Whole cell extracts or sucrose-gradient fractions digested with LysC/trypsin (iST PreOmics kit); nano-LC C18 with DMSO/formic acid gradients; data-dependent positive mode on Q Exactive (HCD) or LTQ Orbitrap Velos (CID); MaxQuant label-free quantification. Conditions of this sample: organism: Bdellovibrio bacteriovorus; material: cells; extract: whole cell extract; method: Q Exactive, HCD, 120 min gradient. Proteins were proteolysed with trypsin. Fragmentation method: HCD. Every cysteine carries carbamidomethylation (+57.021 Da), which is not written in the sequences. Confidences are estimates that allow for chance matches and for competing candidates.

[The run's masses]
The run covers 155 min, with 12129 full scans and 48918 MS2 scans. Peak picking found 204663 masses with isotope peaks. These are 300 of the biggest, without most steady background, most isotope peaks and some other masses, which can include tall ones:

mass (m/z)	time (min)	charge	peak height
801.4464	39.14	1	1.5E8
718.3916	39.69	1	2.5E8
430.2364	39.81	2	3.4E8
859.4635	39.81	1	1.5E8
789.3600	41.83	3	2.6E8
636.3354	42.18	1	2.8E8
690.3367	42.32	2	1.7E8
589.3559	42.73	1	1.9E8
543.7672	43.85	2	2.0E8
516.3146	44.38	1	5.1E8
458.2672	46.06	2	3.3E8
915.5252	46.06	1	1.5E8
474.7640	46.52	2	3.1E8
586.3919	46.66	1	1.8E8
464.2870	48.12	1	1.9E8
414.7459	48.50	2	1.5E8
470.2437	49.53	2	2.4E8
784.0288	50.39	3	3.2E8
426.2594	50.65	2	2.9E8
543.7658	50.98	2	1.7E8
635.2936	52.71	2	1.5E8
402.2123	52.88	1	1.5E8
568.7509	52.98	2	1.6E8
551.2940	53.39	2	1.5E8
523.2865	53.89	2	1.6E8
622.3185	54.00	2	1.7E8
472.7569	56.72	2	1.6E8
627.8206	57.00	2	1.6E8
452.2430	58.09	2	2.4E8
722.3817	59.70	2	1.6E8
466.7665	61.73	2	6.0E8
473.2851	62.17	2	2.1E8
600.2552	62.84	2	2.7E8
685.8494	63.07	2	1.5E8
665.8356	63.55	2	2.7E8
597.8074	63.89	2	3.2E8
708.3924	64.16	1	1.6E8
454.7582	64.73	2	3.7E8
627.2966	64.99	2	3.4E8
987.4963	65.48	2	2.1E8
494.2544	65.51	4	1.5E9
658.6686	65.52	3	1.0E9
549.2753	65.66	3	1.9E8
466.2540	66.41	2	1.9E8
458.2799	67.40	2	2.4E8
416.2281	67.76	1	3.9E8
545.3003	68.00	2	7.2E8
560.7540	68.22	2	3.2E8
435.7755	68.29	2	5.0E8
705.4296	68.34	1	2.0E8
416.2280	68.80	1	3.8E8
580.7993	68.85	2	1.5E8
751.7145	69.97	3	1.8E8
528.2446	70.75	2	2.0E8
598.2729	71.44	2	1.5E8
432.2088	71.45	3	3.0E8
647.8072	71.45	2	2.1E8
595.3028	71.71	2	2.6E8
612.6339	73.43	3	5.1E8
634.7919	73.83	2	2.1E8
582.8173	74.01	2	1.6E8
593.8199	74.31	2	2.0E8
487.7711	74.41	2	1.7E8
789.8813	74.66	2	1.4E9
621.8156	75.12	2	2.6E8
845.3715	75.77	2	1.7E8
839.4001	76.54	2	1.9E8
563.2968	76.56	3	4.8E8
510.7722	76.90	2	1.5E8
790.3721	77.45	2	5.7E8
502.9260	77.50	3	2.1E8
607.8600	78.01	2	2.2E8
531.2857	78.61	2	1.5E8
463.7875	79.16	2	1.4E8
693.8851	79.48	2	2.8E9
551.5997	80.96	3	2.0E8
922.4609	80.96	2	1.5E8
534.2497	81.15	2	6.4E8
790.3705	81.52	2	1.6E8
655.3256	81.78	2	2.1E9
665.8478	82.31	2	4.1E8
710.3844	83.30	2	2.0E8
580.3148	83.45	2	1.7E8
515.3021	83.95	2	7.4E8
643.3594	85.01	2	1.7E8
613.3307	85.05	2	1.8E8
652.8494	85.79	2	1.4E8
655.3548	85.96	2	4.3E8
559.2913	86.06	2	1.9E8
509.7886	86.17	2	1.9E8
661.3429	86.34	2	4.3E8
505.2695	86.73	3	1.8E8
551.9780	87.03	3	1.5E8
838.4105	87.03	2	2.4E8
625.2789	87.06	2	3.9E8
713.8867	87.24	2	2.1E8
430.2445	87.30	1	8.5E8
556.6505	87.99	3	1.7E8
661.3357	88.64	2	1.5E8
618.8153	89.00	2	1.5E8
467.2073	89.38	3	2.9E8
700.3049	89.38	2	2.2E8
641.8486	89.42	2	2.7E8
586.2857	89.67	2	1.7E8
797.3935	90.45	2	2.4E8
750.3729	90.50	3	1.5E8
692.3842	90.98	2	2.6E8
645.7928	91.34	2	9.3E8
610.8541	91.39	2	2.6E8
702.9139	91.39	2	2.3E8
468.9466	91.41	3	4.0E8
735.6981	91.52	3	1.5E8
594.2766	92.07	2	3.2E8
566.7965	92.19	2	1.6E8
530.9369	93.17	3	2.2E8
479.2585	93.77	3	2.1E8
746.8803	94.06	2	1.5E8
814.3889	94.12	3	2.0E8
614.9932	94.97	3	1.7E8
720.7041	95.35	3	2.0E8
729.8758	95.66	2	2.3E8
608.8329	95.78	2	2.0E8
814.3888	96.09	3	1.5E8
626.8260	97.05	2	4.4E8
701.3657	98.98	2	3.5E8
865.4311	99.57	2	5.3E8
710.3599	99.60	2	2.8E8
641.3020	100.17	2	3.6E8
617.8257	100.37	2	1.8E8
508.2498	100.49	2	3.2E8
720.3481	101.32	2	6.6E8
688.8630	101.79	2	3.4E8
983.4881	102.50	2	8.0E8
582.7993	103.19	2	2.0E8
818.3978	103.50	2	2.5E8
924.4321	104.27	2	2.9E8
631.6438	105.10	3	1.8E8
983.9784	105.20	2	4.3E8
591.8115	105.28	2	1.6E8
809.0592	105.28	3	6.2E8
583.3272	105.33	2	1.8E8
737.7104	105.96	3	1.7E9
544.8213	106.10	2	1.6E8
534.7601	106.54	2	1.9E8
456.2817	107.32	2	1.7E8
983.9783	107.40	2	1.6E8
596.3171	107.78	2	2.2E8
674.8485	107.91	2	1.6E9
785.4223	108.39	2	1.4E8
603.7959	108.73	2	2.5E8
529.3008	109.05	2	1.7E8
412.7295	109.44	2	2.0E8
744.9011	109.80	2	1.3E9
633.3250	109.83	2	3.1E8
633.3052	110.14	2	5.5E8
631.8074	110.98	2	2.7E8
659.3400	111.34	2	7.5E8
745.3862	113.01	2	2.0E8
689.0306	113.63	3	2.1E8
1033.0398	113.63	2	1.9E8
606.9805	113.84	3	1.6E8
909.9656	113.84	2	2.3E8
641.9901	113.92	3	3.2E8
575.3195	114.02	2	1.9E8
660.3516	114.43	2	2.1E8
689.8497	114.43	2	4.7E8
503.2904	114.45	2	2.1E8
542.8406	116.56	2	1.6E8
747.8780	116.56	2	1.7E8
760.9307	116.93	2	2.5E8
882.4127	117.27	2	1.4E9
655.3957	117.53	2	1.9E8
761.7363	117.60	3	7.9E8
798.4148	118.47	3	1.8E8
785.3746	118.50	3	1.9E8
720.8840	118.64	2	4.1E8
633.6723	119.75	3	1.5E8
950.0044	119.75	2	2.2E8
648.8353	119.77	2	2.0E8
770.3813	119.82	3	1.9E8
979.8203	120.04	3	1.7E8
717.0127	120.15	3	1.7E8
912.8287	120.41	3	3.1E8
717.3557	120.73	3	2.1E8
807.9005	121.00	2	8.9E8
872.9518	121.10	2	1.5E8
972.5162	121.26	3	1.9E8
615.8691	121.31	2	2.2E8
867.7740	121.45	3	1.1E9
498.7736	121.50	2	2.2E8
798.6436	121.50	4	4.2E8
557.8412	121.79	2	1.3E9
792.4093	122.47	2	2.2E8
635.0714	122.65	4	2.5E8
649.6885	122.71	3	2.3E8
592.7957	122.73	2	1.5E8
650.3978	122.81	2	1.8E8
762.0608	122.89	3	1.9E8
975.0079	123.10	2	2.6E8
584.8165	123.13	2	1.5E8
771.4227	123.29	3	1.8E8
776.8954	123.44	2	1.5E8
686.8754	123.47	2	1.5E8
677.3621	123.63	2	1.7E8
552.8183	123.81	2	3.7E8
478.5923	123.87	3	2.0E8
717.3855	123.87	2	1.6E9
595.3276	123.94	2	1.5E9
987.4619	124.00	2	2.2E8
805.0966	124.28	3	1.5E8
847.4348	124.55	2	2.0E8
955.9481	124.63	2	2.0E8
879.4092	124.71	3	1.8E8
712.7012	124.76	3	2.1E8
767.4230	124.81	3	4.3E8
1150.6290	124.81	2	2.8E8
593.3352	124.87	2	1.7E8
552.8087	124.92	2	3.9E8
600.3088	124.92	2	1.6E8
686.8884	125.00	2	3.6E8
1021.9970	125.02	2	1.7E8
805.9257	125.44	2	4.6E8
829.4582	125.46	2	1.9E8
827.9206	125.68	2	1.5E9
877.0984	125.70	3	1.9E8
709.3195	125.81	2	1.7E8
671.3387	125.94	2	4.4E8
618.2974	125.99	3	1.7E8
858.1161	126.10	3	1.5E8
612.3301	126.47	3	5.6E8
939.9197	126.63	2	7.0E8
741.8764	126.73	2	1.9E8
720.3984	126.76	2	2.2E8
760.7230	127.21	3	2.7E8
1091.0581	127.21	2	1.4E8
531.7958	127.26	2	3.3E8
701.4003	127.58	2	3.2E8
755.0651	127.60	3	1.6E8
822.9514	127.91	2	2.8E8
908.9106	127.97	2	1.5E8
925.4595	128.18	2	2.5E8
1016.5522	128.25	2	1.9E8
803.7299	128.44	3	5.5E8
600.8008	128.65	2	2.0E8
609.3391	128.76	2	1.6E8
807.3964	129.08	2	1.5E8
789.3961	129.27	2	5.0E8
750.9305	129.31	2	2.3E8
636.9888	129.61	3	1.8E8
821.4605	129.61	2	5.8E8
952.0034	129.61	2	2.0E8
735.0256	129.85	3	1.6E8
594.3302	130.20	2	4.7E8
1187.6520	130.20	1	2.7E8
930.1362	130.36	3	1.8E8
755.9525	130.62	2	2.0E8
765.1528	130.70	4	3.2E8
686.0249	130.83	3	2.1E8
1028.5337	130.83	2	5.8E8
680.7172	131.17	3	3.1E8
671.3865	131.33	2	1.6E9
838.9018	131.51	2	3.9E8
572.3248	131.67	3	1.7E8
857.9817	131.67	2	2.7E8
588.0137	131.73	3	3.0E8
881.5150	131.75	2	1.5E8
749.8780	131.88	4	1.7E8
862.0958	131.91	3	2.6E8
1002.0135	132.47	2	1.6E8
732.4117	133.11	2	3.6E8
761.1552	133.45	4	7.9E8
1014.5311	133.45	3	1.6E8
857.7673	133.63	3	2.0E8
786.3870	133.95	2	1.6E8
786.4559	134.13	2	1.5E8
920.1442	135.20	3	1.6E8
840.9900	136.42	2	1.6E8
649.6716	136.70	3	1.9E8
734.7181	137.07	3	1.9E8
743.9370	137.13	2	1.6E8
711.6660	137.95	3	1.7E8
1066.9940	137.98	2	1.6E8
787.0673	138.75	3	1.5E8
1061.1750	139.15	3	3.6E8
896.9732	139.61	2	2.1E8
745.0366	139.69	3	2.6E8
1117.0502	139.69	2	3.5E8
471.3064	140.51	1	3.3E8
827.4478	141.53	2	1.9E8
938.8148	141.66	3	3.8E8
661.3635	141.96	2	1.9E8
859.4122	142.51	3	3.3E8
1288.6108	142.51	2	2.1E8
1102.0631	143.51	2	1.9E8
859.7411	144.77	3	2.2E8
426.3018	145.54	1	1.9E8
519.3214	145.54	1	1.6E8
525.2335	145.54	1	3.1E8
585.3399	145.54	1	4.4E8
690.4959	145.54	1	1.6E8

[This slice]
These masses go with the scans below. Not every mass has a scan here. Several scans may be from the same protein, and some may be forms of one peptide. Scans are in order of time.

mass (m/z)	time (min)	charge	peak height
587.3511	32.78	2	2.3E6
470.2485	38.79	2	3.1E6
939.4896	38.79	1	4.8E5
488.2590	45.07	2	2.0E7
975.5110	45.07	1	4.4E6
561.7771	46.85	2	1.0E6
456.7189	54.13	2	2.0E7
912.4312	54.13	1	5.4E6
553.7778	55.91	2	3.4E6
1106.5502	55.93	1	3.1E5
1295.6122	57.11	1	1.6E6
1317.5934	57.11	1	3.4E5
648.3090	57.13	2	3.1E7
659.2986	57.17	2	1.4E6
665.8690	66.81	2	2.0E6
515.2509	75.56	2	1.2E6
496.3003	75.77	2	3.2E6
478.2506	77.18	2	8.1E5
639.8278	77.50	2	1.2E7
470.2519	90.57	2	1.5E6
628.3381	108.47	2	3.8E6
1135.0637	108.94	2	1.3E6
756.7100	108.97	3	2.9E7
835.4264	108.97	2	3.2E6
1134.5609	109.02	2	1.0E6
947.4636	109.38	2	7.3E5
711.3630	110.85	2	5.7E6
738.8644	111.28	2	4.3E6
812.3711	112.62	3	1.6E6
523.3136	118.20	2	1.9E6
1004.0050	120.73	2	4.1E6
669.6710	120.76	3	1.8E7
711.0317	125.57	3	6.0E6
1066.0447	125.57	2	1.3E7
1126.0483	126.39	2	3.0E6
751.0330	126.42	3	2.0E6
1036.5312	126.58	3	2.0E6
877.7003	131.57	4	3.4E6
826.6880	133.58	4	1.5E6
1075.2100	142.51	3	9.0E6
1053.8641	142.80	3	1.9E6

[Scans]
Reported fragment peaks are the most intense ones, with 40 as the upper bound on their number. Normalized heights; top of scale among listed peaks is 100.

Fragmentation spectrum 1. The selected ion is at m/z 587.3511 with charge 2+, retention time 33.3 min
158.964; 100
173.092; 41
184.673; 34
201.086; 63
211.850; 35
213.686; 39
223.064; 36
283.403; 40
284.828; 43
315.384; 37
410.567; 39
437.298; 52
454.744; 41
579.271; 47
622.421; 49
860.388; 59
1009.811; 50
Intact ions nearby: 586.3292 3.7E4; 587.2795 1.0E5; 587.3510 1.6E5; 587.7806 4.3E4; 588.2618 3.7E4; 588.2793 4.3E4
Peak labels: -
Candidate peptides: no reliable match

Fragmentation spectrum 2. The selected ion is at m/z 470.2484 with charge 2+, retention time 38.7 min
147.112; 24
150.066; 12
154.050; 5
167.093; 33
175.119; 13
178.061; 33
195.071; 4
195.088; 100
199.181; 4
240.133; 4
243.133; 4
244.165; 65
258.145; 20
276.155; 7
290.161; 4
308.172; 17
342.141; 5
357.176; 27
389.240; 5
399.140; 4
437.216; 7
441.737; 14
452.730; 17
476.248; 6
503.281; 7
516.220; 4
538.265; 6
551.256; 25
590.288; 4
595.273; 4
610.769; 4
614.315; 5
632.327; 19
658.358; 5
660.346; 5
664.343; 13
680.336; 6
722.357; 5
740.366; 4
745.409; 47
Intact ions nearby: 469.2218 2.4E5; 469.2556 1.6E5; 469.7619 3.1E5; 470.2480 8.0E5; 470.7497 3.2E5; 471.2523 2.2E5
Peak labels: y1 = 147.11, a2 = 167.09, b2 = 195.09, int LE = 243.13, y2-H2O = 258.15, y2 = 276.16, b3-H2O = 290.16, b3 = 308.17, int LEN = 357.18, y3 = 389.24, b4 = 437.22, y7^2+ = 441.74, y4 = 503.28, b5 = 551.26, y5-H2O = 614.32, y5 = 632.33, b6 = 664.34, y6 = 745.41
Candidate peptides:
* GHLENLEK	near certain, 99%
From: Penicillin-binding protein 1B (mrcB, Q6MI27)

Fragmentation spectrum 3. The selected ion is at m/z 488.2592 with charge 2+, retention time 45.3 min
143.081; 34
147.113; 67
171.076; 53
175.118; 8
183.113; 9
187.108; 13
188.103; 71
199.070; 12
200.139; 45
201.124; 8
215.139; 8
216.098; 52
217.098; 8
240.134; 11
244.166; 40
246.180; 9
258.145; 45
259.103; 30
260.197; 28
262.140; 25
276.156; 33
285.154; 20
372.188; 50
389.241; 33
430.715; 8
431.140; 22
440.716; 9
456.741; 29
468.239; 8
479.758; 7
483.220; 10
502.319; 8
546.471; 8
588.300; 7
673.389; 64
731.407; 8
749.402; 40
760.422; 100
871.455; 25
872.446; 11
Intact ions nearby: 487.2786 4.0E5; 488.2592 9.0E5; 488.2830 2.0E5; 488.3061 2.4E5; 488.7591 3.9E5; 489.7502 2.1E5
Peak labels: y1 = 147.11, a2 = 188.10, b2-NH3 = 199.07, b2 = 216.10, y2-H2O = 258.15, int SGN = 259.10, y2 = 276.16, int GNL = 285.15, int SGNL = 372.19, y3 = 389.24, y4 = 502.32, y6 = 673.39, y7 = 760.42
Candidate peptides:
* NTSGNLIEK	near certain, 99%
From: cytochrome-c oxidase (fixN, Q6MK05)

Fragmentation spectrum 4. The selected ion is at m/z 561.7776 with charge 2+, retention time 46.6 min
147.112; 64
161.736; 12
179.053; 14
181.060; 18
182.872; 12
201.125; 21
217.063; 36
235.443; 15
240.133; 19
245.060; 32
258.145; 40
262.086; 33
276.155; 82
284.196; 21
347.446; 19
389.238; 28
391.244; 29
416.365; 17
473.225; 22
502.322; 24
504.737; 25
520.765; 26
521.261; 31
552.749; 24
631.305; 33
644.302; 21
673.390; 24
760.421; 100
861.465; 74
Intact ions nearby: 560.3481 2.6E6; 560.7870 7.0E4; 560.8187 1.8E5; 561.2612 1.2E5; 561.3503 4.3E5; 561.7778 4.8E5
Compared with scan 3, the neutral mass is about 147.04 Da heavier. The peaks in common include scan 3's y1, y2, y3, y4, y6 and y7.
Peak labels: y1 = 147.11, b2-NH3 = 245.06, y2-H2O = 258.15, b2 = 262.09, y2 = 276.16, y3 = 389.24, y4 = 502.32, y6 = 673.39, y7 = 760.42, y8 = 861.47
Candidate peptides:
* M(+15.99)NTSGNLIEK	near certain, 99%
From: cytochrome-c oxidase (fixN, Q6MK05)

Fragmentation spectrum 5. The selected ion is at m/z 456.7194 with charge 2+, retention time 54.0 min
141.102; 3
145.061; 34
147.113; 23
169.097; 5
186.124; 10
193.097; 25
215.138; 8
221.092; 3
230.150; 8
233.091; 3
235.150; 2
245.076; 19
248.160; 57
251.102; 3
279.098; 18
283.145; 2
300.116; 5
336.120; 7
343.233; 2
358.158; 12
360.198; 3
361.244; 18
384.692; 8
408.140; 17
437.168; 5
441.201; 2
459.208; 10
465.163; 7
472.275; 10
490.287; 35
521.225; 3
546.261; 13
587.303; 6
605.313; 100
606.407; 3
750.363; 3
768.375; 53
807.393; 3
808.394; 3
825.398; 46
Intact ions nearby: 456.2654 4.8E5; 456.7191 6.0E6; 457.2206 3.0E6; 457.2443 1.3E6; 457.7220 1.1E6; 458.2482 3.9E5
Peak labels: b2 = 145.06, y1 = 147.11, int GY-CO = 193.10, int LT = 215.14, int GY = 221.09, y2-H2O = 230.15, int DE = 245.08, y2 = 248.16, int YD-CO = 251.10, int YD = 279.10, int GYD = 336.12, y3-H2O = 343.23, int DEL = 358.16, y3 = 361.24, y6^2+ = 384.69, int YDE = 408.14, int DELT = 459.21, int GYDE = 465.16, y4-H2O = 472.28, y4 = 490.29, int YDEL = 521.23, y5-H2O = 587.30, y5 = 605.31, y6-H2O = 750.36, y6 = 768.38, y7-H2O = 807.39, y7-H2O 13C = 808.39, y7 = 825.40
Candidate peptides:
* SGYDELTK	near certain, 99%
From: cytochrome-c oxidase (fixN, Q6MK05)

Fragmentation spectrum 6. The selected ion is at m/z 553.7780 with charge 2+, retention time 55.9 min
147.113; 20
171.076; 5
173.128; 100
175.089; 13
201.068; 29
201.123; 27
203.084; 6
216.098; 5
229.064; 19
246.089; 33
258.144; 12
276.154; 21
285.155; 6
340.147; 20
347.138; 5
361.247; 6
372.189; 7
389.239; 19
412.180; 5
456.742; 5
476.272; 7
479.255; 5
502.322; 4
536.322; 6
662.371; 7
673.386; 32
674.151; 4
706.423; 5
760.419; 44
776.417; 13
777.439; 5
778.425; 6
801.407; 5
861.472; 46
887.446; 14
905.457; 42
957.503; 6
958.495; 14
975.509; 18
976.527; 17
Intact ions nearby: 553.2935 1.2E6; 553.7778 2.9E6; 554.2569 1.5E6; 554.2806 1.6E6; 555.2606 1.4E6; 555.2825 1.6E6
Compared with scan 4, the neutral mass is about 16.00 Da lighter. The peaks in common include that scan's y1, y2, y3, y4, y6, y7 and y8. Shifted by that mass: scan 4's b2 to 246.09.
Peak labels: y1 = 147.11, int NT = 216.10, b2-NH3 = 229.06, b2 = 246.09, y2-H2O = 258.14, y2 = 276.15, int GNL = 285.16, b3 = 347.14, int SGNL = 372.19, y3 = 389.24, y9-H2O^2+ = 479.26, y4 = 502.32, y6 = 673.39, y7 = 760.42, y8 = 861.47, y9-H2O = 957.50, y9 = 975.51
Candidate peptides:
* MNTSGNLIEK	near certain, 99%
From: cytochrome-c oxidase (fixN, Q6MK05)
Another precursor seems to contribute: TVENSVDTLK, charge 2, m/z 553.29; its peaks: b2 = 201.12, y3 = 361.25, y4 = 476.27, y6 = 662.37, y7 = 776.42, y8 = 905.46

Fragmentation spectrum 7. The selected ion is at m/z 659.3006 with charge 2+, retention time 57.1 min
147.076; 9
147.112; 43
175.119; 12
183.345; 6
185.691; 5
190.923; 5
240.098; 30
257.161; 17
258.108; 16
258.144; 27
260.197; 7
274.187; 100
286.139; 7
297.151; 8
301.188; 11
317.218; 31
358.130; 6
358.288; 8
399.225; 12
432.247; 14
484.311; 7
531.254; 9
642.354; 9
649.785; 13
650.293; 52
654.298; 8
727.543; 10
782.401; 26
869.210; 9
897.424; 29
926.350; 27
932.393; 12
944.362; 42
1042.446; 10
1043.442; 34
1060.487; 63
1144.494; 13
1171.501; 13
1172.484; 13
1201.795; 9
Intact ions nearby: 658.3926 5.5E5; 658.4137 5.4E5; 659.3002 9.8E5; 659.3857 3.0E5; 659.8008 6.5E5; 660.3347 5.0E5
Peak labels: y1 = 147.11, b2-H2O = 240.10, y2-H2O = 257.16, b2 = 258.11, y2-NH3 = 258.14, parent-H2O^2+ = 650.29, y7 = 782.40, y8 = 897.42, b8-H2O = 926.35, b8 = 944.36, b9 = 1043.44, y9 = 1060.49, b10 = 1171.50
Candidate peptides:
* EQYDASVEVQK with a sodium ion in place of a proton (+21.982 Da) (unlocalised)	very likely, 90%
From: cytochrome-c oxidase (fixN, Q6MK05)

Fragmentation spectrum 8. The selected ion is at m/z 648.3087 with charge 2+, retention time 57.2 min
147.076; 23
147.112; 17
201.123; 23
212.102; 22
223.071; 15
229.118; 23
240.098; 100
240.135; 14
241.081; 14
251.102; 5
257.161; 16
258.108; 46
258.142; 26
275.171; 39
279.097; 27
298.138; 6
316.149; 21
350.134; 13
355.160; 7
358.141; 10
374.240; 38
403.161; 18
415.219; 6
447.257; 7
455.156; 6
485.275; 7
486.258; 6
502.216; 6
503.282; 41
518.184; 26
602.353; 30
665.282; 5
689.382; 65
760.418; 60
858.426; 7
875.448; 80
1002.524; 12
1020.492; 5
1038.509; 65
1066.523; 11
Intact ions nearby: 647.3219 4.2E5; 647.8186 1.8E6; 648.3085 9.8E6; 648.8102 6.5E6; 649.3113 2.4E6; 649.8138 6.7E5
Compared with scan 7, the neutral mass is about 21.98 Da lighter. Recurring here: that scan's b2 and y1. Shifted by that mass: that scan's y7 to 760.42, y8 to 875.45, y9 to 1038.51.
Peak labels: y1 = 147.11, int VE-CO = 201.12, int VE = 229.12, b2-H2O = 240.10, b2-NH3 = 241.08, int YD-CO = 251.10, y2-H2O = 257.16, b2 = 258.11, y2-NH3 = 258.14, y2 = 275.17, int YD = 279.10, int SVE-H2O = 298.14, int SVE = 316.15, int YDA = 350.13, y3 = 374.24, b3-H2O = 403.16, int SVEV = 415.22, y4-H2O = 485.28, y4-NH3 = 486.26, y4 = 503.28, b4-H2O = 518.18, y5 = 602.35, y6 = 689.38, y7 = 760.42, y8-NH3 = 858.43, y8 = 875.45, y9-H2O = 1020.49, y9 = 1038.51
Candidate peptides:
* EQYDASVEVQK	near certain, 99%
From: cytochrome-c oxidase (fixN, Q6MK05)

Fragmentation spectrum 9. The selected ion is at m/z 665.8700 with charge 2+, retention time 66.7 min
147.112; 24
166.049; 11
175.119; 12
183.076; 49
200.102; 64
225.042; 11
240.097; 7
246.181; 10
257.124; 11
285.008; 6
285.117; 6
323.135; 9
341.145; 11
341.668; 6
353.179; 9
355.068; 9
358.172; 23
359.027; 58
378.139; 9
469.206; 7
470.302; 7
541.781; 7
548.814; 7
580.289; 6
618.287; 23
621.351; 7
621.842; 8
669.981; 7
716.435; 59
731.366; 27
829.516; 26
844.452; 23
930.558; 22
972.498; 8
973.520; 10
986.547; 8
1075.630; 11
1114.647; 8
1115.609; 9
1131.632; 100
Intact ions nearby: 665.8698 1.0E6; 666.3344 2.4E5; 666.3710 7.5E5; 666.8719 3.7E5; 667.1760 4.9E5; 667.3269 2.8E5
Peak labels: y1 = 147.11, b2-NH3 = 183.08, b2 = 200.10, b3-NH3 = 240.10, y2 = 246.18, b3 = 257.12, int TQQ = 358.17, y4-NH3 = 470.30, y12-H2O^2+ = 621.35, y12-NH3^2+ = 621.84, y6 = 716.44, y7 = 829.52, y8 = 930.56, y11 = 1131.63
Candidate peptides:
* AQGGSTITQQLVK	near certain, 99%
From: Penicillin-binding protein 1B (mrcB, Q6MI27)

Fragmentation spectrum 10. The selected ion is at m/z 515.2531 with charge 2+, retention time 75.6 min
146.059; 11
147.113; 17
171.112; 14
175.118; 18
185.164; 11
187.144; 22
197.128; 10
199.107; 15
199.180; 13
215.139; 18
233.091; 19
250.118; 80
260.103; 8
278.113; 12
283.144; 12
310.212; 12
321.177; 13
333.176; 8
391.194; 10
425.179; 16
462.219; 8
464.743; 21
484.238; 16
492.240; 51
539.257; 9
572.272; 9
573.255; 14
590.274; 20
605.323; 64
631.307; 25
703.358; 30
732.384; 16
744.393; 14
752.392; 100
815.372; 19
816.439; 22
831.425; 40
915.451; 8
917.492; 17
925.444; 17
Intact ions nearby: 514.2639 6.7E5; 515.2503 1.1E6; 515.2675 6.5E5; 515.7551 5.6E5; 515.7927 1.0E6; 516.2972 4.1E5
Peak labels: y1 = 175.12, a2 = 250.12, b2-H2O = 260.10, b2 = 278.11, y3 = 391.19, b3 = 425.18, y4 = 492.24, y5 = 605.32, y6 = 752.39, y7 = 915.45
Candidate peptides:
* NYFLTSER	near certain, 99%
From: Penicillin-binding protein 1B (mrcB, Q6MI27)
Another precursor seems to contribute: LTLLQEDAK, charge 2, m/z 515.79; its peaks: y1 = 147.11, b2 = 215.14, y3 = 333.18, y4 = 462.22, y5 = 590.27, y6 = 703.36, y7 = 816.44, y8 = 917.49

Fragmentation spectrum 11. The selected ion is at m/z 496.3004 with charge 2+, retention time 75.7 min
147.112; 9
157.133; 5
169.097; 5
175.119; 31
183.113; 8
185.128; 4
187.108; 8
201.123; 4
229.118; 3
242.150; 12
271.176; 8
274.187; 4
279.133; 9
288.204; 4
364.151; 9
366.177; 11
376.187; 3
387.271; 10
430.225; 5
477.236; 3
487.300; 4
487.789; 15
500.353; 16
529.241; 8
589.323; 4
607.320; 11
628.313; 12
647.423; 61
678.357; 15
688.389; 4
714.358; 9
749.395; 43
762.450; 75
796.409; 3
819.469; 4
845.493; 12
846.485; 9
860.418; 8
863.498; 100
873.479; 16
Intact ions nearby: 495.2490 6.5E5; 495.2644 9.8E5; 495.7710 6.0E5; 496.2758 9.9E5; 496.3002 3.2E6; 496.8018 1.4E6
Peak labels: y1 = 175.12, y2-NH3 = 271.18, y2 = 288.20, int TDF = 364.15, int DFL = 376.19, y3 = 387.27, int TDFL = 477.24, parent-H2O^2+ = 487.30, parent-NH3^2+ = 487.79, y4 = 500.35, y5 = 647.42, y6 = 762.45, y7-H2O = 845.49, y7 = 863.50
Candidate peptides:
* KTDFLVLR	near certain, 99%
From: cytochrome-c oxidase (fixN, Q6MK05)

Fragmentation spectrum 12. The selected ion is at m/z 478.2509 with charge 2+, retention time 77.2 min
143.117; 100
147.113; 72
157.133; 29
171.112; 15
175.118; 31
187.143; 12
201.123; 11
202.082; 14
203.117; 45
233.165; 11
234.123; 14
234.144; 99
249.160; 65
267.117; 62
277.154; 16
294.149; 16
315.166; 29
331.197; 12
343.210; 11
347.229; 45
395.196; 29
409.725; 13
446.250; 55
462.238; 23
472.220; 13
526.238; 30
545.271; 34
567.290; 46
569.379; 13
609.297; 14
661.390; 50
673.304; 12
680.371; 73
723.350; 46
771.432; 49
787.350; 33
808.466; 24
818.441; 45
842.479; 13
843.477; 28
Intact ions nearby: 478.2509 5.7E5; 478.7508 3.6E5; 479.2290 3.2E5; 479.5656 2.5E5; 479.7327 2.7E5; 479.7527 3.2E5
Peak labels: y1 = 147.11, y2 = 234.14, a2 = 267.12, int SNL = 315.17, y6^2+ = 331.20, y3 = 347.23, parent-CH4SO^2+ = 446.25, int FSNL = 462.24, b5-CH4SO = 545.27, y6 = 661.39, y7 = 808.47
Candidate peptides:
* M(+15.99)FSNLLSK	near certain, 99%
From: cytochrome-c oxidase (fixN, Q6MK05)

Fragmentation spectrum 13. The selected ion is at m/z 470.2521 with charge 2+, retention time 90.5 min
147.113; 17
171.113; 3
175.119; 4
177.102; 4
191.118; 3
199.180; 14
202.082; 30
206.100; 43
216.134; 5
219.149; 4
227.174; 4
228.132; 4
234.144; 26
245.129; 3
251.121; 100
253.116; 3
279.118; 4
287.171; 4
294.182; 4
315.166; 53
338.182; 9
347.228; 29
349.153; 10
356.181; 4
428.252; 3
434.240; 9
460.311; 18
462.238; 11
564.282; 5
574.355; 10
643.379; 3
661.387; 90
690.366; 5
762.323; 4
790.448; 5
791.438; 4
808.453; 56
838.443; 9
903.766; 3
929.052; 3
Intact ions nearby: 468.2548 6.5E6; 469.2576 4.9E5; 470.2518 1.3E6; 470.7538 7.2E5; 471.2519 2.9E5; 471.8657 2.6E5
Relative to scan 12, this peptide measures about 16.00 Da lighter. Shared peaks include scan 12's y1, y2, y3, y6 and y7.
Peak labels: y1 = 147.11, int LL-CO = 199.18, int SN = 202.08, y2-H2O = 216.13, int LL = 227.17, int NL = 228.13, y2 = 234.14, a2 = 251.12, b2 = 279.12, int SNL = 315.17, y3 = 347.23, int FSN = 349.15, int SNLL = 428.25, y4 = 460.31, y5 = 574.36, y6-H2O = 643.38, y6 = 661.39, y7-H2O = 790.45, y7 = 808.45
Candidate peptides:
* MFSNLLSK	near certain, 99%
From: cytochrome-c oxidase (fixN, Q6MK05)

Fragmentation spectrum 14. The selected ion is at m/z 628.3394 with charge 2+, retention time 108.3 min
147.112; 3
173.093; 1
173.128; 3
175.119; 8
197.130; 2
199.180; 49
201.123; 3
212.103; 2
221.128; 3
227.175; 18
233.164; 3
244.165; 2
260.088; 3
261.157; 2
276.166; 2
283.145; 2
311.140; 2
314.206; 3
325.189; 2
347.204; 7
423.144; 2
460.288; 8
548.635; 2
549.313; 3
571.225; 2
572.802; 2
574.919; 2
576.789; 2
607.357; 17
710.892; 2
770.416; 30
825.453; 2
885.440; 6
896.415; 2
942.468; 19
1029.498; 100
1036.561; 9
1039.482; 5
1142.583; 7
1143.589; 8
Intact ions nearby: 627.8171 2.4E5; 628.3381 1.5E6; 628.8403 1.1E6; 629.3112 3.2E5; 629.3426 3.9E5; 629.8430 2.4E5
Peak labels: int AT = 173.09, int LS-CO = 173.13, y1 = 175.12, a2 = 199.18, int LS = 201.12, b2 = 227.18, int FI-CO = 233.16, int SGD = 260.09, int FI = 261.16, y2 = 276.17, int YF-CO = 283.15, int YF = 311.14, b3 = 314.21, y3 = 347.20, y4 = 460.29, y5 = 607.36, y6 = 770.42, y7 = 885.44, y8 = 942.47, y9 = 1029.50, y10 = 1142.58, y10 13C = 1143.59
Candidate peptides:
* LLSGDYFIATR	near certain, 99%
From: Penicillin-binding protein 1B (mrcB, Q6MI27)

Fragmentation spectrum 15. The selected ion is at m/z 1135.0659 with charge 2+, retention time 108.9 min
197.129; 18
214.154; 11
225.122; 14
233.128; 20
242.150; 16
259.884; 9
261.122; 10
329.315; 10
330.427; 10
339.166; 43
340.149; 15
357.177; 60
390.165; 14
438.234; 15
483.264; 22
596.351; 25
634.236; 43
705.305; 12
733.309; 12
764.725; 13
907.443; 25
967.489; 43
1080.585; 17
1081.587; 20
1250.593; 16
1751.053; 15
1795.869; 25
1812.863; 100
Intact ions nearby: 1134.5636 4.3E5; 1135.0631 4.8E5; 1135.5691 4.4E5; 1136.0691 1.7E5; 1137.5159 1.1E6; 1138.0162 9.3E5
Peak labels: int VP = 197.13, a2 = 214.15, b2-NH3 = 225.12, int PY-CO = 233.13, b2 = 242.15, int PY = 261.12, b3-H2O = 339.17, b3-NH3 = 340.15, b3 = 357.18, int PYE = 390.17, b4-H2O = 438.23, y4 = 483.26, y5 = 596.35, int PYEED = 634.24, y9 = 967.49, y10 = 1080.59, y10 13C = 1081.59, y16-NH3 = 1795.87, y16 = 1812.86
Candidate peptides:
* QLDVPYEEDVIANADIHAQK isolated at M+1	very likely, 90%
From: cytochrome-c oxidase (fixN, Q6MK05)

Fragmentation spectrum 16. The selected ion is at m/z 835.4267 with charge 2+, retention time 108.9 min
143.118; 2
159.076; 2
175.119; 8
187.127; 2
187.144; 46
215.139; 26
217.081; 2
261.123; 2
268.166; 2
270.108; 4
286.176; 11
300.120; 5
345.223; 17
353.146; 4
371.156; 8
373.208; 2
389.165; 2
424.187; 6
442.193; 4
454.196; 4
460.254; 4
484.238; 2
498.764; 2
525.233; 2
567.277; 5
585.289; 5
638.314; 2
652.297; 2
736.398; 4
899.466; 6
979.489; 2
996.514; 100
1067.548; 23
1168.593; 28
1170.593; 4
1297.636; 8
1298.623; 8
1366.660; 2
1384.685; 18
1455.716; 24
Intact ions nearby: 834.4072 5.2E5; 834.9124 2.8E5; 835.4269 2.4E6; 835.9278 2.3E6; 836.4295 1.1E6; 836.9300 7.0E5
Peak labels: int AS = 159.08, y1 = 175.12, a2 = 187.14, b2 = 215.14, int SE = 217.08, int PY = 261.12, b3-H2O = 268.17, b3 = 286.18, y3 = 345.22, b4 = 373.21, int ASET = 389.17, int PYY = 424.19, y4 = 460.25, b5-H2O = 484.24, y8^2+ = 498.76, b6-H2O = 585.29, int PYYLD = 652.30, y6 = 736.40, y7 = 899.47, y8-NH3 = 979.49, y8 = 996.51, y9 = 1067.55, y10 = 1168.59, y11 = 1297.64, y12-H2O = 1366.66, y12 = 1384.69, y13 = 1455.72
Candidate peptides:
* TIASETAPYYLDAVR	likely, 70%
* TLASETAPYYLDAVR	long shot, 25%
From: Penicillin-binding protein 1B (mrcB, Q6MI27)

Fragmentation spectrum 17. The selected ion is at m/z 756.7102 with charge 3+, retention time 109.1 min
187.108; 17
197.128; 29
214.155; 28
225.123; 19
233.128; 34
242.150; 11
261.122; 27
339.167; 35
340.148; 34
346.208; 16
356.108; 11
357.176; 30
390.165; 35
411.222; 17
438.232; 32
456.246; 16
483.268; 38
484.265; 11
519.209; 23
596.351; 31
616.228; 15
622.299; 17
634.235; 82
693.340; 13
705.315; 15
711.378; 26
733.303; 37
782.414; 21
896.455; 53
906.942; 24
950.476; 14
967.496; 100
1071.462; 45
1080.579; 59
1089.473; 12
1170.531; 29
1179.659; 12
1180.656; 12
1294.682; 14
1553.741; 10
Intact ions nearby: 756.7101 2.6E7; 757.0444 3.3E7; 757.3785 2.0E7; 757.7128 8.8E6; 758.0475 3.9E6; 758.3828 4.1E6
Peak labels: int VP = 197.13, a2 = 214.16, b2-NH3 = 225.12, int PY-CO = 233.13, b2 = 242.15, int PY = 261.12, b3-H2O = 339.17, b3-NH3 = 340.15, y3 = 346.21, b3 = 357.18, int PYE = 390.17, b4-H2O = 438.23, b4 = 456.25, y4 = 483.27, int PYEE = 519.21, y5 = 596.35, int PYEED = 634.24, y6 = 711.38, int PYEEDV = 733.30, y7 = 782.41, y8 = 896.46, y16^2+ = 906.94, y9-NH3 = 950.48, y9 = 967.50, b9-H2O = 1071.46, y10 = 1080.58, b9 = 1089.47, b10-H2O = 1170.53, y12 = 1294.68
Candidate peptides:
* QLDVPYEEDVIANADIHAQK	near certain, 99%
From: cytochrome-c oxidase (fixN, Q6MK05)

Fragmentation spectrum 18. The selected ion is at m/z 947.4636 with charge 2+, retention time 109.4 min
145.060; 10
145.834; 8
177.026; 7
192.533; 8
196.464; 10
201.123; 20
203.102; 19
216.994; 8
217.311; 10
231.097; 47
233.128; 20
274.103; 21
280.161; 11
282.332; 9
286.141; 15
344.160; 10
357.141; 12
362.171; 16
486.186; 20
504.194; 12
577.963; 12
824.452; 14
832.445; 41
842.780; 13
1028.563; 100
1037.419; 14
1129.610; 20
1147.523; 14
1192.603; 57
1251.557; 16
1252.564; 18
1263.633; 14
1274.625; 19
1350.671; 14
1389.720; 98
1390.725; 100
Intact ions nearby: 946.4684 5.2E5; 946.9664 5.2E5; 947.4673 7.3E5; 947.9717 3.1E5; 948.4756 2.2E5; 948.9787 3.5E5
Peak labels: int SG = 145.06, int VT = 201.12, a2 = 203.10, b2 = 231.10, int ESG = 274.10, int PYT-H2O = 344.16, b4-H2O = 357.14, int PYT = 362.17, b5-H2O = 486.19, b5 = 504.19, y7 = 832.45, y9 = 1028.56, y10 = 1129.61, y12 = 1389.72, y12 13C = 1390.73
Candidate peptides:
* TESGEPYTPVTLLNDEK isolated at M+1	very likely, 90%
From: Penicillin-binding protein 1B (mrcB, Q6MI27)

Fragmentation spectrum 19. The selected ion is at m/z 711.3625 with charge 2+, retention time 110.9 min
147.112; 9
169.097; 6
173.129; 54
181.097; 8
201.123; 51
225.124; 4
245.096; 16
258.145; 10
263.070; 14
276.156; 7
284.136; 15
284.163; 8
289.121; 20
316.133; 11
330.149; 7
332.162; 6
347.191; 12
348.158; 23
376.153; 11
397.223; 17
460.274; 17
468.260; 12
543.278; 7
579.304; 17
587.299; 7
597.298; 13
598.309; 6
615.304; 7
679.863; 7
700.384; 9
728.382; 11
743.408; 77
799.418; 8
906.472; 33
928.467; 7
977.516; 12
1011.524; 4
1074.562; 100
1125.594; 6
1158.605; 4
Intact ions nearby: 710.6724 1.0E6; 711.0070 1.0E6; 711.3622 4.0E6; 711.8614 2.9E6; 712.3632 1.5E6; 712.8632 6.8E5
Peak labels: y1 = 147.11, int PA = 169.10, a2 = 173.13, b2 = 201.12, int M(+15.99)P = 245.10, y2-H2O = 258.15, y2 = 276.16, b3-CH4SO = 284.16, int M(+15.99)PA = 316.13, b3-H2O = 330.15, int PAY = 332.16, y3 = 347.19, b3 = 348.16, int PWL = 397.22, y4 = 460.27, int PWLA = 468.26, int PWLAE = 597.30, y6 = 743.41, y7 = 906.47, y8 = 977.52, b9-CH4SO = 1011.52, y9 = 1074.56
Candidate peptides:
* SIM(+15.99)PAYPWLAEK	near certain, 99%
From: cytochrome-c oxidase (fixN, Q6MK05)

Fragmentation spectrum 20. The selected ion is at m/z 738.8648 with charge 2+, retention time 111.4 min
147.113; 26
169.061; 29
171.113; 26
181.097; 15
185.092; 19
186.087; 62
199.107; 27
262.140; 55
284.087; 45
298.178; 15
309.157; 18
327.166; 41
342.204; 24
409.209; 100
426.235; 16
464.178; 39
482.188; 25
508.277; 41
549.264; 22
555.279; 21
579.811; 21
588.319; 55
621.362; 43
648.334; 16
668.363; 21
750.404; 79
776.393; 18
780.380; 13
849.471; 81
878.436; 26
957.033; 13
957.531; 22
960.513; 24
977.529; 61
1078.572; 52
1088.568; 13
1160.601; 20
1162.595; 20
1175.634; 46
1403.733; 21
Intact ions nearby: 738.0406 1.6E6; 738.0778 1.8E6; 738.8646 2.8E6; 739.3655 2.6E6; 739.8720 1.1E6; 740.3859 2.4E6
Peak labels: y1 = 147.11, b2-H2O = 169.06, int PT-CO = 171.11, int PT-H2O = 181.10, int PT = 199.11, y2 = 262.14, b3-H2O = 284.09, int PTQ-H2O = 309.16, int PTQ = 327.17, int VEL = 342.20, y3 = 409.21, int PTQV = 426.24, b5-H2O = 482.19, y4 = 508.28, int PTQVE = 555.28, y10-NH3^2+ = 579.81, y10^2+ = 588.32, y5 = 621.36, int PTQVEL = 668.36, y6 = 750.40, y7 = 849.47, y8-NH3 = 960.51, y8 = 977.53, y9 = 1078.57, y10 = 1175.63
Candidate peptides:
* EGDPTQVELVFDK	near certain, 99%
From: Penicillin-binding protein 1B (mrcB, Q6MI27)

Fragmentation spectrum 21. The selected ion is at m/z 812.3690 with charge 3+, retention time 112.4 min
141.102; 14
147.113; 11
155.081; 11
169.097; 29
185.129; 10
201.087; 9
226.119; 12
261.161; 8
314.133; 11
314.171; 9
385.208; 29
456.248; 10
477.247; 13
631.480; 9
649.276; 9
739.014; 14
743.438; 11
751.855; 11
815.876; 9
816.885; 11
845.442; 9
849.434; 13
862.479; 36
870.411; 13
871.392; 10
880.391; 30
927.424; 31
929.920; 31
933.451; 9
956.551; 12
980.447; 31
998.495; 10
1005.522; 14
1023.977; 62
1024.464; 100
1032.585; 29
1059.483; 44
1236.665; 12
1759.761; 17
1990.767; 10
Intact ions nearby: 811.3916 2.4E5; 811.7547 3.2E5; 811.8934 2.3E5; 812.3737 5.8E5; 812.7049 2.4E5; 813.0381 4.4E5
Peak labels: y1 = 147.11, int GPA = 226.12, int PASTV = 456.25, y4 = 477.25, y19^3+ = 739.01, y13^2+ = 815.88, y7 = 849.43, y14-H2O^2+ = 871.39, y14^2+ = 880.39, y15^2+ = 929.92, y16^2+ = 980.45, y8 = 1005.52, y17^2+ = 1023.98, y18^2+ = 1059.48, y14 = 1759.76
Candidate peptides:
* YGPASTVEESMYDRPFQWGSK	near certain, 99%
From: cytochrome-c oxidase (fixN, Q6MK05)

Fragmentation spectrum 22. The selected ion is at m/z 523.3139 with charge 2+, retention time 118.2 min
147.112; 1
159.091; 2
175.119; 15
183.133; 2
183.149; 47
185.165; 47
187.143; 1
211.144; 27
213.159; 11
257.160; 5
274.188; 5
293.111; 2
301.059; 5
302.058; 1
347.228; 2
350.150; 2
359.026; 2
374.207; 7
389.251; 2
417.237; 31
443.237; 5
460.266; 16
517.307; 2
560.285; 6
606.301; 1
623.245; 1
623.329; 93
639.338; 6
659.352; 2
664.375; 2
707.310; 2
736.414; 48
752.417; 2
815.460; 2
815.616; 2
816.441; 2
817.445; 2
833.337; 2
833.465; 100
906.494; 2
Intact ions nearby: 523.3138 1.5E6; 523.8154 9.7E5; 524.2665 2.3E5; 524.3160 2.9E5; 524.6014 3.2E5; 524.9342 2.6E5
Peak labels: W immonium = 159.09, y1 = 175.12, int PL-CO = 183.15, a2 = 185.17, int PL = 211.14, b2 = 213.16, y2-NH3 = 257.16, y2 = 274.19, int YW = 350.15, int PLY = 374.21, y6^2+ = 417.24, y3-NH3 = 443.24, y3 = 460.27, int PLYW = 560.29, y4-NH3 = 606.30, y4 = 623.33, int PLYWV = 659.35, y5 = 736.41, y6-NH3 = 816.44, y6 = 833.47
Candidate peptides:
* IVPLYWVR	near certain, 99%
From: cytochrome-c oxidase (fixN, Q6MK05)

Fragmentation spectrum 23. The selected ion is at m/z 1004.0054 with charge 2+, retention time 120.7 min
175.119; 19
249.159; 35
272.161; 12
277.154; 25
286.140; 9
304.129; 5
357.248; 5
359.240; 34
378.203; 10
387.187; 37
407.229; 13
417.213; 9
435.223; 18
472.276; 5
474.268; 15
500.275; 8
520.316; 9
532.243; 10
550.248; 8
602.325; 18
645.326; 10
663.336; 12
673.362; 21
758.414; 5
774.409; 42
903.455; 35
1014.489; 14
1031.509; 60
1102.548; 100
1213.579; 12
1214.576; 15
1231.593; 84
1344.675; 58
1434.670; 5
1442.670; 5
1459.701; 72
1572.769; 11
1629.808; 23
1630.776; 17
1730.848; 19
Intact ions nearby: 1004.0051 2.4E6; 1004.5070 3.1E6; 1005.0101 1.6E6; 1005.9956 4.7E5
Peak labels: y1 = 175.12, a2 = 249.16, int TGL = 272.16, b2 = 277.15, int GLD = 286.14, y3 = 359.24, b3 = 378.20, int TGLD = 387.19, a4 = 407.23, b4-H2O = 417.21, b4 = 435.22, y4 = 474.27, y5 = 602.33, b6-H2O = 645.33, b6 = 663.34, y6 = 673.36, b7-H2O = 758.41, y7 = 774.41, y8 = 903.46, y9-NH3 = 1014.49, y9 = 1031.51, y10 = 1102.55, y11-H2O = 1213.58, y11-H2O 13C = 1214.58, y11 = 1231.59, y12 = 1344.68, y13-NH3 = 1442.67, y13 = 1459.70, y15 = 1629.81, y16 = 1730.85
Candidate peptides:
* IYTGLDLEAQETAQDALR	near certain, 99%
From: Penicillin-binding protein 1B (mrcB, Q6MI27)

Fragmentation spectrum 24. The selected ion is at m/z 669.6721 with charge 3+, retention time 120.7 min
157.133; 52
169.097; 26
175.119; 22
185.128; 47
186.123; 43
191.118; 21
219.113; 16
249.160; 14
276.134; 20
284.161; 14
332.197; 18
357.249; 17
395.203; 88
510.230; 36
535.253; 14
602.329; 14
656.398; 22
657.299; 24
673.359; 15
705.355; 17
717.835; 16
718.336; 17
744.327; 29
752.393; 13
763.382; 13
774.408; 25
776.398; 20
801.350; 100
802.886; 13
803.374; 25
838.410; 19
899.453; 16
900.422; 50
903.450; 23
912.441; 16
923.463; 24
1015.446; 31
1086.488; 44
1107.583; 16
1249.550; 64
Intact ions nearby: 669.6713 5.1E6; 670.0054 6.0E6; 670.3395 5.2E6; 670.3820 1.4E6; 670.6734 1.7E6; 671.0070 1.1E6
The same neutral mass as scan 23, in a different charge state and at about the same time. Shared peaks include that scan's y1, y5, y6, y7 and y8.
Peak labels: y1 = 175.12, a2 = 249.16, y5 = 602.33, y6 = 673.36, y7 = 774.41, y8 = 903.45
Candidate peptides:
* IYTGLDLEAQETAQDALR	very likely, 90%
From: Penicillin-binding protein 1B (mrcB, Q6MI27)

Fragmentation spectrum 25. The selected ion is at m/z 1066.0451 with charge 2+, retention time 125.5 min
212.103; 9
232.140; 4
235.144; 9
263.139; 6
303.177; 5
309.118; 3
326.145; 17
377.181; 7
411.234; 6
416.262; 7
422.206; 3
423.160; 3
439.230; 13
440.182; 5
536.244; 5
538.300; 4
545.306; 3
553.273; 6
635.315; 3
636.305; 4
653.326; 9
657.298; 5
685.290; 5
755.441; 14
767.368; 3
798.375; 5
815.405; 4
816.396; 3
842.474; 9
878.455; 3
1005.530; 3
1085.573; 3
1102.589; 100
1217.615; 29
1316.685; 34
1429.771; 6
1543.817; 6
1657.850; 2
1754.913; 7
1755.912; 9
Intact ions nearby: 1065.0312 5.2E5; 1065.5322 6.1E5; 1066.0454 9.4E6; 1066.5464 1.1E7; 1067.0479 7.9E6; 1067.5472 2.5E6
Peak labels: int NP = 212.10, y2 = 232.14, a2 = 235.14, b2 = 263.14, y3 = 303.18, int NPN = 326.15, b3 = 377.18, y4 = 416.26, int PNNI = 439.23, int PNNIV = 538.30, y5 = 545.31, int PNNIVD = 653.33, b6-NH3 = 685.29, y7 = 755.44, b7-NH3 = 798.38, b7 = 815.41, y8 = 842.47, y9 = 1005.53, y10-NH3 = 1085.57, y10 = 1102.59, y11 = 1217.62, y12 = 1316.69, y13 = 1429.77, y14 = 1543.82, y15 = 1657.85, y16 = 1754.91, y16 13C = 1755.91
Candidate peptides:
* YVNPNNIVDPYSPLELAGR	near certain, 99%
From: cytochrome-c oxidase (fixN, Q6MK05)

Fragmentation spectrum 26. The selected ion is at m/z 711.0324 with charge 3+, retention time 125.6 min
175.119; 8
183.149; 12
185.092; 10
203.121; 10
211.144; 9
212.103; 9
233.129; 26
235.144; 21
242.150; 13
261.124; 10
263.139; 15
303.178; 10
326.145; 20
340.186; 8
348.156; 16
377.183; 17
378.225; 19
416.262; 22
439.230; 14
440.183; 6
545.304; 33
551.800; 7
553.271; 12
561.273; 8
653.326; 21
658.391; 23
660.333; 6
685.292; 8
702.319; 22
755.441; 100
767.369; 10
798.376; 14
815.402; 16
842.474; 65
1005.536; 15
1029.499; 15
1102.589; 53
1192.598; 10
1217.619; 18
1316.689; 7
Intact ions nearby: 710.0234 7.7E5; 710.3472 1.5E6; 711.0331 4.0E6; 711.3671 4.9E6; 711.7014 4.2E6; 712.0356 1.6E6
Same neutral mass as scan 25, at another charge and at about the same time. The peaks in common include that scan's y4, y5, y7, y8, y9, y10, y11 and y12.
Peak labels: y1 = 175.12, int PL-CO = 183.15, int SP = 185.09, int PL = 211.14, int NP = 212.10, int PY-CO = 233.13, a2 = 235.14, int LAG = 242.15, int PY = 261.12, b2 = 263.14, y3 = 303.18, int NPN = 326.15, int PLE = 340.19, int PYS = 348.16, b3 = 377.18, y7^2+ = 378.23, y4 = 416.26, int PNNI = 439.23, y5 = 545.30, y10^2+ = 551.80, int PNNIVD = 653.33, y6 = 658.39, b6-NH3 = 685.29, b6 = 702.32, y7 = 755.44, b7-NH3 = 798.38, b7 = 815.40, y8 = 842.47, y9 = 1005.54, b9 = 1029.50, y10 = 1102.59, y11 = 1217.62, y12 = 1316.69
Candidate peptides:
* YVNPNNIVDPYSPLELAGR	near certain, 99%
From: cytochrome-c oxidase (fixN, Q6MK05)

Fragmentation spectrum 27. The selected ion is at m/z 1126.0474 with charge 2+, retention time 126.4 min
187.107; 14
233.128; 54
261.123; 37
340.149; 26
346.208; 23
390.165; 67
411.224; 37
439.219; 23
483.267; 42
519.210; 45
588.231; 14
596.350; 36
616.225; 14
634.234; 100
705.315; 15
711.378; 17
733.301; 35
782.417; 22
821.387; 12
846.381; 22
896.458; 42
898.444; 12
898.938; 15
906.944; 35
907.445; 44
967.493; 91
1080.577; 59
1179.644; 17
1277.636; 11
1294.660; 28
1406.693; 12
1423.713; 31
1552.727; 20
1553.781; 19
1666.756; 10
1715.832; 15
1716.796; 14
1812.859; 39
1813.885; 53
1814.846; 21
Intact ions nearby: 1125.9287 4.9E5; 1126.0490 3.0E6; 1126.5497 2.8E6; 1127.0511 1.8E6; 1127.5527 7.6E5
Compared with scan 17, the neutral mass is about 17.03 Da lighter. The peaks in common include scan 17's y4, y5, y6, y7, y8, y9, y10 and y16^2+. Moved by the same mass: that scan's b3 to 340.15, b4 to 439.22.
Peak labels: int PY-CO = 233.13, int PY = 261.12, b3 = 340.15, y3 = 346.21, int PYE = 390.17, a4 = 411.22, b4 = 439.22, y4 = 483.27, int PYEE = 519.21, y5 = 596.35, int PYEED = 634.23, y6 = 711.38, int PYEEDV = 733.30, y7 = 782.42, y8 = 896.46, y16^2+ = 906.94, y16^2+ 13C = 907.45, y9 = 967.49, y10 = 1080.58, y11 = 1179.64, y12-NH3 = 1277.64, y13-NH3 = 1406.69, y13 = 1423.71, y15 = 1715.83, y16 = 1812.86
Candidate peptides:
* (-17.03)-QLDVPYEEDVIANADIHAQK	near certain, 99%
From: cytochrome-c oxidase (fixN, Q6MK05)

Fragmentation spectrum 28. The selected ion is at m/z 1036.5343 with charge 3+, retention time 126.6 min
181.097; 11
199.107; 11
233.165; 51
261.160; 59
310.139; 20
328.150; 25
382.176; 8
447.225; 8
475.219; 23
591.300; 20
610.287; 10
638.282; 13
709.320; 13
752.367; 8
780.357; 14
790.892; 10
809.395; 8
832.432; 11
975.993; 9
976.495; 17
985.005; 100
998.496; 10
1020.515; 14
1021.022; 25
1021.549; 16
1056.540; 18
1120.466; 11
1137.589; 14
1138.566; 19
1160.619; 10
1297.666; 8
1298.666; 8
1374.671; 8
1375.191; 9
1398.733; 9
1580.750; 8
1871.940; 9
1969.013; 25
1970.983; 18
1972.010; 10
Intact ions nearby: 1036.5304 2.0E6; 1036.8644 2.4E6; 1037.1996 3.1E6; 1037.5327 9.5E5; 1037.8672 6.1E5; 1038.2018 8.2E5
Peak labels: int PT-H2O = 181.10, int PT = 199.11, a2 = 233.17, b2 = 261.16, int PTE-H2O = 310.14, int PTE = 328.15, int FYA = 382.18, int PTEF = 475.22, y5 = 591.30, int PTEFY = 638.28, int PTEFYA = 709.32, y7 = 832.43, y17-H2O^2+ = 975.99, y17-NH3^2+ = 976.50, y17^2+ = 985.01, y18^2+ = 1020.52, y18^2+ 13C = 1021.02, y9-NH3 = 1056.54, y20^2+ = 1137.59, b20^2+ = 1138.57, y10 = 1160.62, y11 = 1297.67, y11 13C = 1298.67, y24^2+ = 1374.67, y12 = 1398.73, y16 = 1871.94, y17 = 1969.01
Candidate peptides:
* FIVPTEFYAAPPTFQTHSQIQISDIEK	very likely, 90%
From: Penicillin-binding protein 1B (mrcB, Q6MI27)

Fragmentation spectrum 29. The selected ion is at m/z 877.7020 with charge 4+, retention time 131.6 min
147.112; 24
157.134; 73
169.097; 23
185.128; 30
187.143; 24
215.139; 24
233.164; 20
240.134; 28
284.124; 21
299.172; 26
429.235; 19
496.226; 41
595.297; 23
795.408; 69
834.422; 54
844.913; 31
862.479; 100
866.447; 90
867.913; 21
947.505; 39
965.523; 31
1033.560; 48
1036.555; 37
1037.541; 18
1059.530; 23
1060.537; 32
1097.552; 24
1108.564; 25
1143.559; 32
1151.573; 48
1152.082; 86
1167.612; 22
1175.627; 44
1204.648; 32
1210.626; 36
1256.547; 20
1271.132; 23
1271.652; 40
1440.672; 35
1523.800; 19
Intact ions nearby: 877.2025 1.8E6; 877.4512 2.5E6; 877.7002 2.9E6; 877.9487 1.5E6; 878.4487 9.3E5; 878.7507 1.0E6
Peak labels: y1 = 147.11, a2 = 157.13, int PA = 169.10, b2 = 185.13, int PAA = 240.13, int DPA = 284.12, b3 = 299.17, y4 = 496.23, y5 = 595.30, y7 = 795.41, y8 = 866.45, y9-H2O = 947.51, y9 = 965.52, y20^2+ = 1033.56, y10 = 1036.56, b21^2+ = 1151.57, b21^2+ 13C = 1152.08, y12 = 1204.65, b24^2+ = 1271.13, b13 = 1440.67
Candidate peptides:
* ALNSDNVEVFVHDPRPVPTVDPAAVASLVSMMK isolated at M+2	very likely, 90%
From: Penicillin-binding protein 1B (mrcB, Q6MI27)

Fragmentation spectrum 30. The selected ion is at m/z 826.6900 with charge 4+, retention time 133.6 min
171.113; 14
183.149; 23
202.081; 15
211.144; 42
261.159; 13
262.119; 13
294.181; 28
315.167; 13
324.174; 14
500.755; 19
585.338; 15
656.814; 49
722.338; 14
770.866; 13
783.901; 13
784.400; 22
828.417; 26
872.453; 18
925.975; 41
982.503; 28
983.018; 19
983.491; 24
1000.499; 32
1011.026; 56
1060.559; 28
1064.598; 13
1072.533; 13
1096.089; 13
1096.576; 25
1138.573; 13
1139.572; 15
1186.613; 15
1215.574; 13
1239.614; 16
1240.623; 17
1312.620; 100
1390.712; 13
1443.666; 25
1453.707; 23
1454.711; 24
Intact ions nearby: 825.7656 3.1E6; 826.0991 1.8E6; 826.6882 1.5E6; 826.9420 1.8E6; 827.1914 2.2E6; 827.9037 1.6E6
Peak labels: int LG = 171.11, b2 = 202.08, b3 = 315.17, y5 = 585.34, y14^2+ = 783.90, y14^2+ 13C = 784.40, y8 = 872.45, y17^2+ = 925.98, y18^2+ = 982.50, b11-NH3 = 983.49, b11 = 1000.50, y19^2+ = 1011.03, y20^2+ = 1060.56, y21^2+ = 1096.09, b12-NH3 = 1096.58, y10 = 1138.57, y10 13C = 1139.57, y11 = 1239.61, y11 13C = 1240.62, y13 = 1453.71, y13 13C = 1454.71
Candidate peptides:
* NSLNAATASLGLAVGLGNIIDVTHEMGVTSHLK	very likely, 90%
From: Penicillin-binding protein 1B (mrcB, Q6MI27)

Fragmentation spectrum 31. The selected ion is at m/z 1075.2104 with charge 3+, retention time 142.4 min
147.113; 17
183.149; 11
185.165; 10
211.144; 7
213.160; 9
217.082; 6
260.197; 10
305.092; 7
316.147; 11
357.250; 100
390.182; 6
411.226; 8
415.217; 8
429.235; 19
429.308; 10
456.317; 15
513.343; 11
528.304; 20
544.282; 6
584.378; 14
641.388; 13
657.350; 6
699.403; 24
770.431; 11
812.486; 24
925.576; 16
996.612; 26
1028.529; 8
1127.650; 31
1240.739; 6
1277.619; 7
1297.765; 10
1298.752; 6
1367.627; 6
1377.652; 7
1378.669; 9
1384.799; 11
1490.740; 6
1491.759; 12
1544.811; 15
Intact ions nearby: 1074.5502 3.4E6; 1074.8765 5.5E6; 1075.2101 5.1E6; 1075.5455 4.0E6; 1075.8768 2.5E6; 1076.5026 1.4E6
Peak labels: -
Candidate peptides: no confident match

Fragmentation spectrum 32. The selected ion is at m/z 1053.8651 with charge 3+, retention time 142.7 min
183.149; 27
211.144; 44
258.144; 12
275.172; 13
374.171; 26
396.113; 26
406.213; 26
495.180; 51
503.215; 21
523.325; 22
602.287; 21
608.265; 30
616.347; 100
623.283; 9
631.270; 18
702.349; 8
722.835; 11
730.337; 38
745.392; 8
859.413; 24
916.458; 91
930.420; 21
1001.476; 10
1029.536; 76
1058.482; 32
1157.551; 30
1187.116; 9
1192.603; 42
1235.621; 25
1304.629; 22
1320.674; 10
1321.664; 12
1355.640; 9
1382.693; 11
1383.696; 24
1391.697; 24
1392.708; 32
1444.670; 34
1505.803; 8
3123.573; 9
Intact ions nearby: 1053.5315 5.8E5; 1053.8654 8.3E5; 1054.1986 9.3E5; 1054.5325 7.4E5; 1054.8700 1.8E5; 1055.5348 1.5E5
Peak labels: int PL-CO = 183.15, int PL = 211.14, y2-NH3 = 258.14, y2 = 275.17, int PFE = 374.17, y3 = 406.21, int PFEE = 503.22, int PLLAQ = 523.33, int PFEEV = 602.29, y5 = 616.35, b6 = 631.27, a7 = 702.35, b7 = 730.34, y6 = 745.39, y8 = 916.46, y9 = 1029.54, b10 = 1058.48, b11 = 1157.55, y10 = 1192.60, y11 = 1320.67, y12 = 1391.70, y12 13C = 1392.71, b14 = 1444.67
Candidate peptides:
* GAPFEEVQEAVSEAPLLAQYIGNEPLMQK isolated at M+1	near certain, 99%
From: Penicillin-binding protein 1B (mrcB, Q6MI27)

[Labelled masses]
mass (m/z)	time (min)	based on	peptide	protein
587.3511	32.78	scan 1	not assigned	-
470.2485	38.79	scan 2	GHLENLEK	mrcB
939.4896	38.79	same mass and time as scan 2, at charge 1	GHLENLEK	mrcB
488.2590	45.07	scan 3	NTSGNLIEK	fixN
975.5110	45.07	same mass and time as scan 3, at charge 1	NTSGNLIEK	fixN
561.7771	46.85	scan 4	M(+15.99)NTSGNLIEK	fixN
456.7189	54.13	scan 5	SGYDELTK	fixN
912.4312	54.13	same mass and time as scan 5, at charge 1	SGYDELTK	fixN
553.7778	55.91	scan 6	MNTSGNLIEK	fixN
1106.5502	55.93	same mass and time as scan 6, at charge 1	MNTSGNLIEK	fixN
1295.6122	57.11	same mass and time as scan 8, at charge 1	EQYDASVEVQK	fixN
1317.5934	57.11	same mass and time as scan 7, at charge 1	EQYDASVEVQK plus a sodium ion in place of a proton (+21.982 Da), site not determined	fixN
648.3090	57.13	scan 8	EQYDASVEVQK	fixN
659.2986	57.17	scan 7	EQYDASVEVQK with a sodium ion in place of a proton (+21.982 Da); the site is not settled	fixN
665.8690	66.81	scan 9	AQGGSTITQQLVK	mrcB
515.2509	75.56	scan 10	NYFLTSER	mrcB
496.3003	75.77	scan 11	KTDFLVLR	fixN
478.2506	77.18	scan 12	M(+15.99)FSNLLSK	fixN
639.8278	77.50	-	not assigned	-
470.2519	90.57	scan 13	MFSNLLSK	fixN
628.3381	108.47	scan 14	LLSGDYFIATR	mrcB
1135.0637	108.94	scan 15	QLDVPYEEDVIANADIHAQK isolated at M+1	fixN
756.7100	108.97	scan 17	QLDVPYEEDVIANADIHAQK	fixN
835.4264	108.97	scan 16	TIASETAPYYLDAVR (I or L uncertain)	mrcB
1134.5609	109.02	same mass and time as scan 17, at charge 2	QLDVPYEEDVIANADIHAQK	fixN
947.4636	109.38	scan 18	TESGEPYTPVTLLNDEK isolated at M+1	mrcB
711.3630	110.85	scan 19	SIM(+15.99)PAYPWLAEK	fixN
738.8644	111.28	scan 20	EGDPTQVELVFDK	mrcB
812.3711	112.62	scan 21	YGPASTVEESMYDRPFQWGSK	fixN
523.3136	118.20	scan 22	IVPLYWVR	fixN
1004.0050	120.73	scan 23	IYTGLDLEAQETAQDALR	mrcB
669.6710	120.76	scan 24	IYTGLDLEAQETAQDALR	mrcB
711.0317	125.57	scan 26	YVNPNNIVDPYSPLELAGR	fixN
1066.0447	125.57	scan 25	YVNPNNIVDPYSPLELAGR	fixN
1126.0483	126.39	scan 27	(-17.03)-QLDVPYEEDVIANADIHAQK	fixN
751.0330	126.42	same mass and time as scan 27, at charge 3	(-17.03)-QLDVPYEEDVIANADIHAQK	fixN
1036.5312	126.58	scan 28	FIVPTEFYAAPPTFQTHSQIQISDIEK	mrcB
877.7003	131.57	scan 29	ALNSDNVEVFVHDPRPVPTVDPAAVASLVSMMK isolated at M+2	mrcB
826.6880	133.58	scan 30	NSLNAATASLGLAVGLGNIIDVTHEMGVTSHLK	mrcB
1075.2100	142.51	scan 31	not assigned	-
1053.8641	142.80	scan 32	GAPFEEVQEAVSEAPLLAQYIGNEPLMQK isolated at M+1	mrcB

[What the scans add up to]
- Scans 2, 9, 10, 14, 16, 18, 20, 23, 24, 28, 29, 30 and 32: 12 peptides of Penicillin-binding protein 1B (mrcB, Q6MI27). These scans cover residues 67-93, 109-119, 171-199, 247-267, 390-404, 419-444, 514-530, 561-593, 632-664 and 772-784 of its 790 residues.
- Scans 3, 4, 5, 6, 7, 8, 11, 12, 13, 15, 17, 19, 21, 22, 25, 26 and 27: 11 peptides of cytochrome-c oxidase (fixN, Q6MK05). These scans cover residues 1-10, 93-100, 434-441, 469-487, 524-542, 568-588, 620-639 and 647-666 of its 706 residues.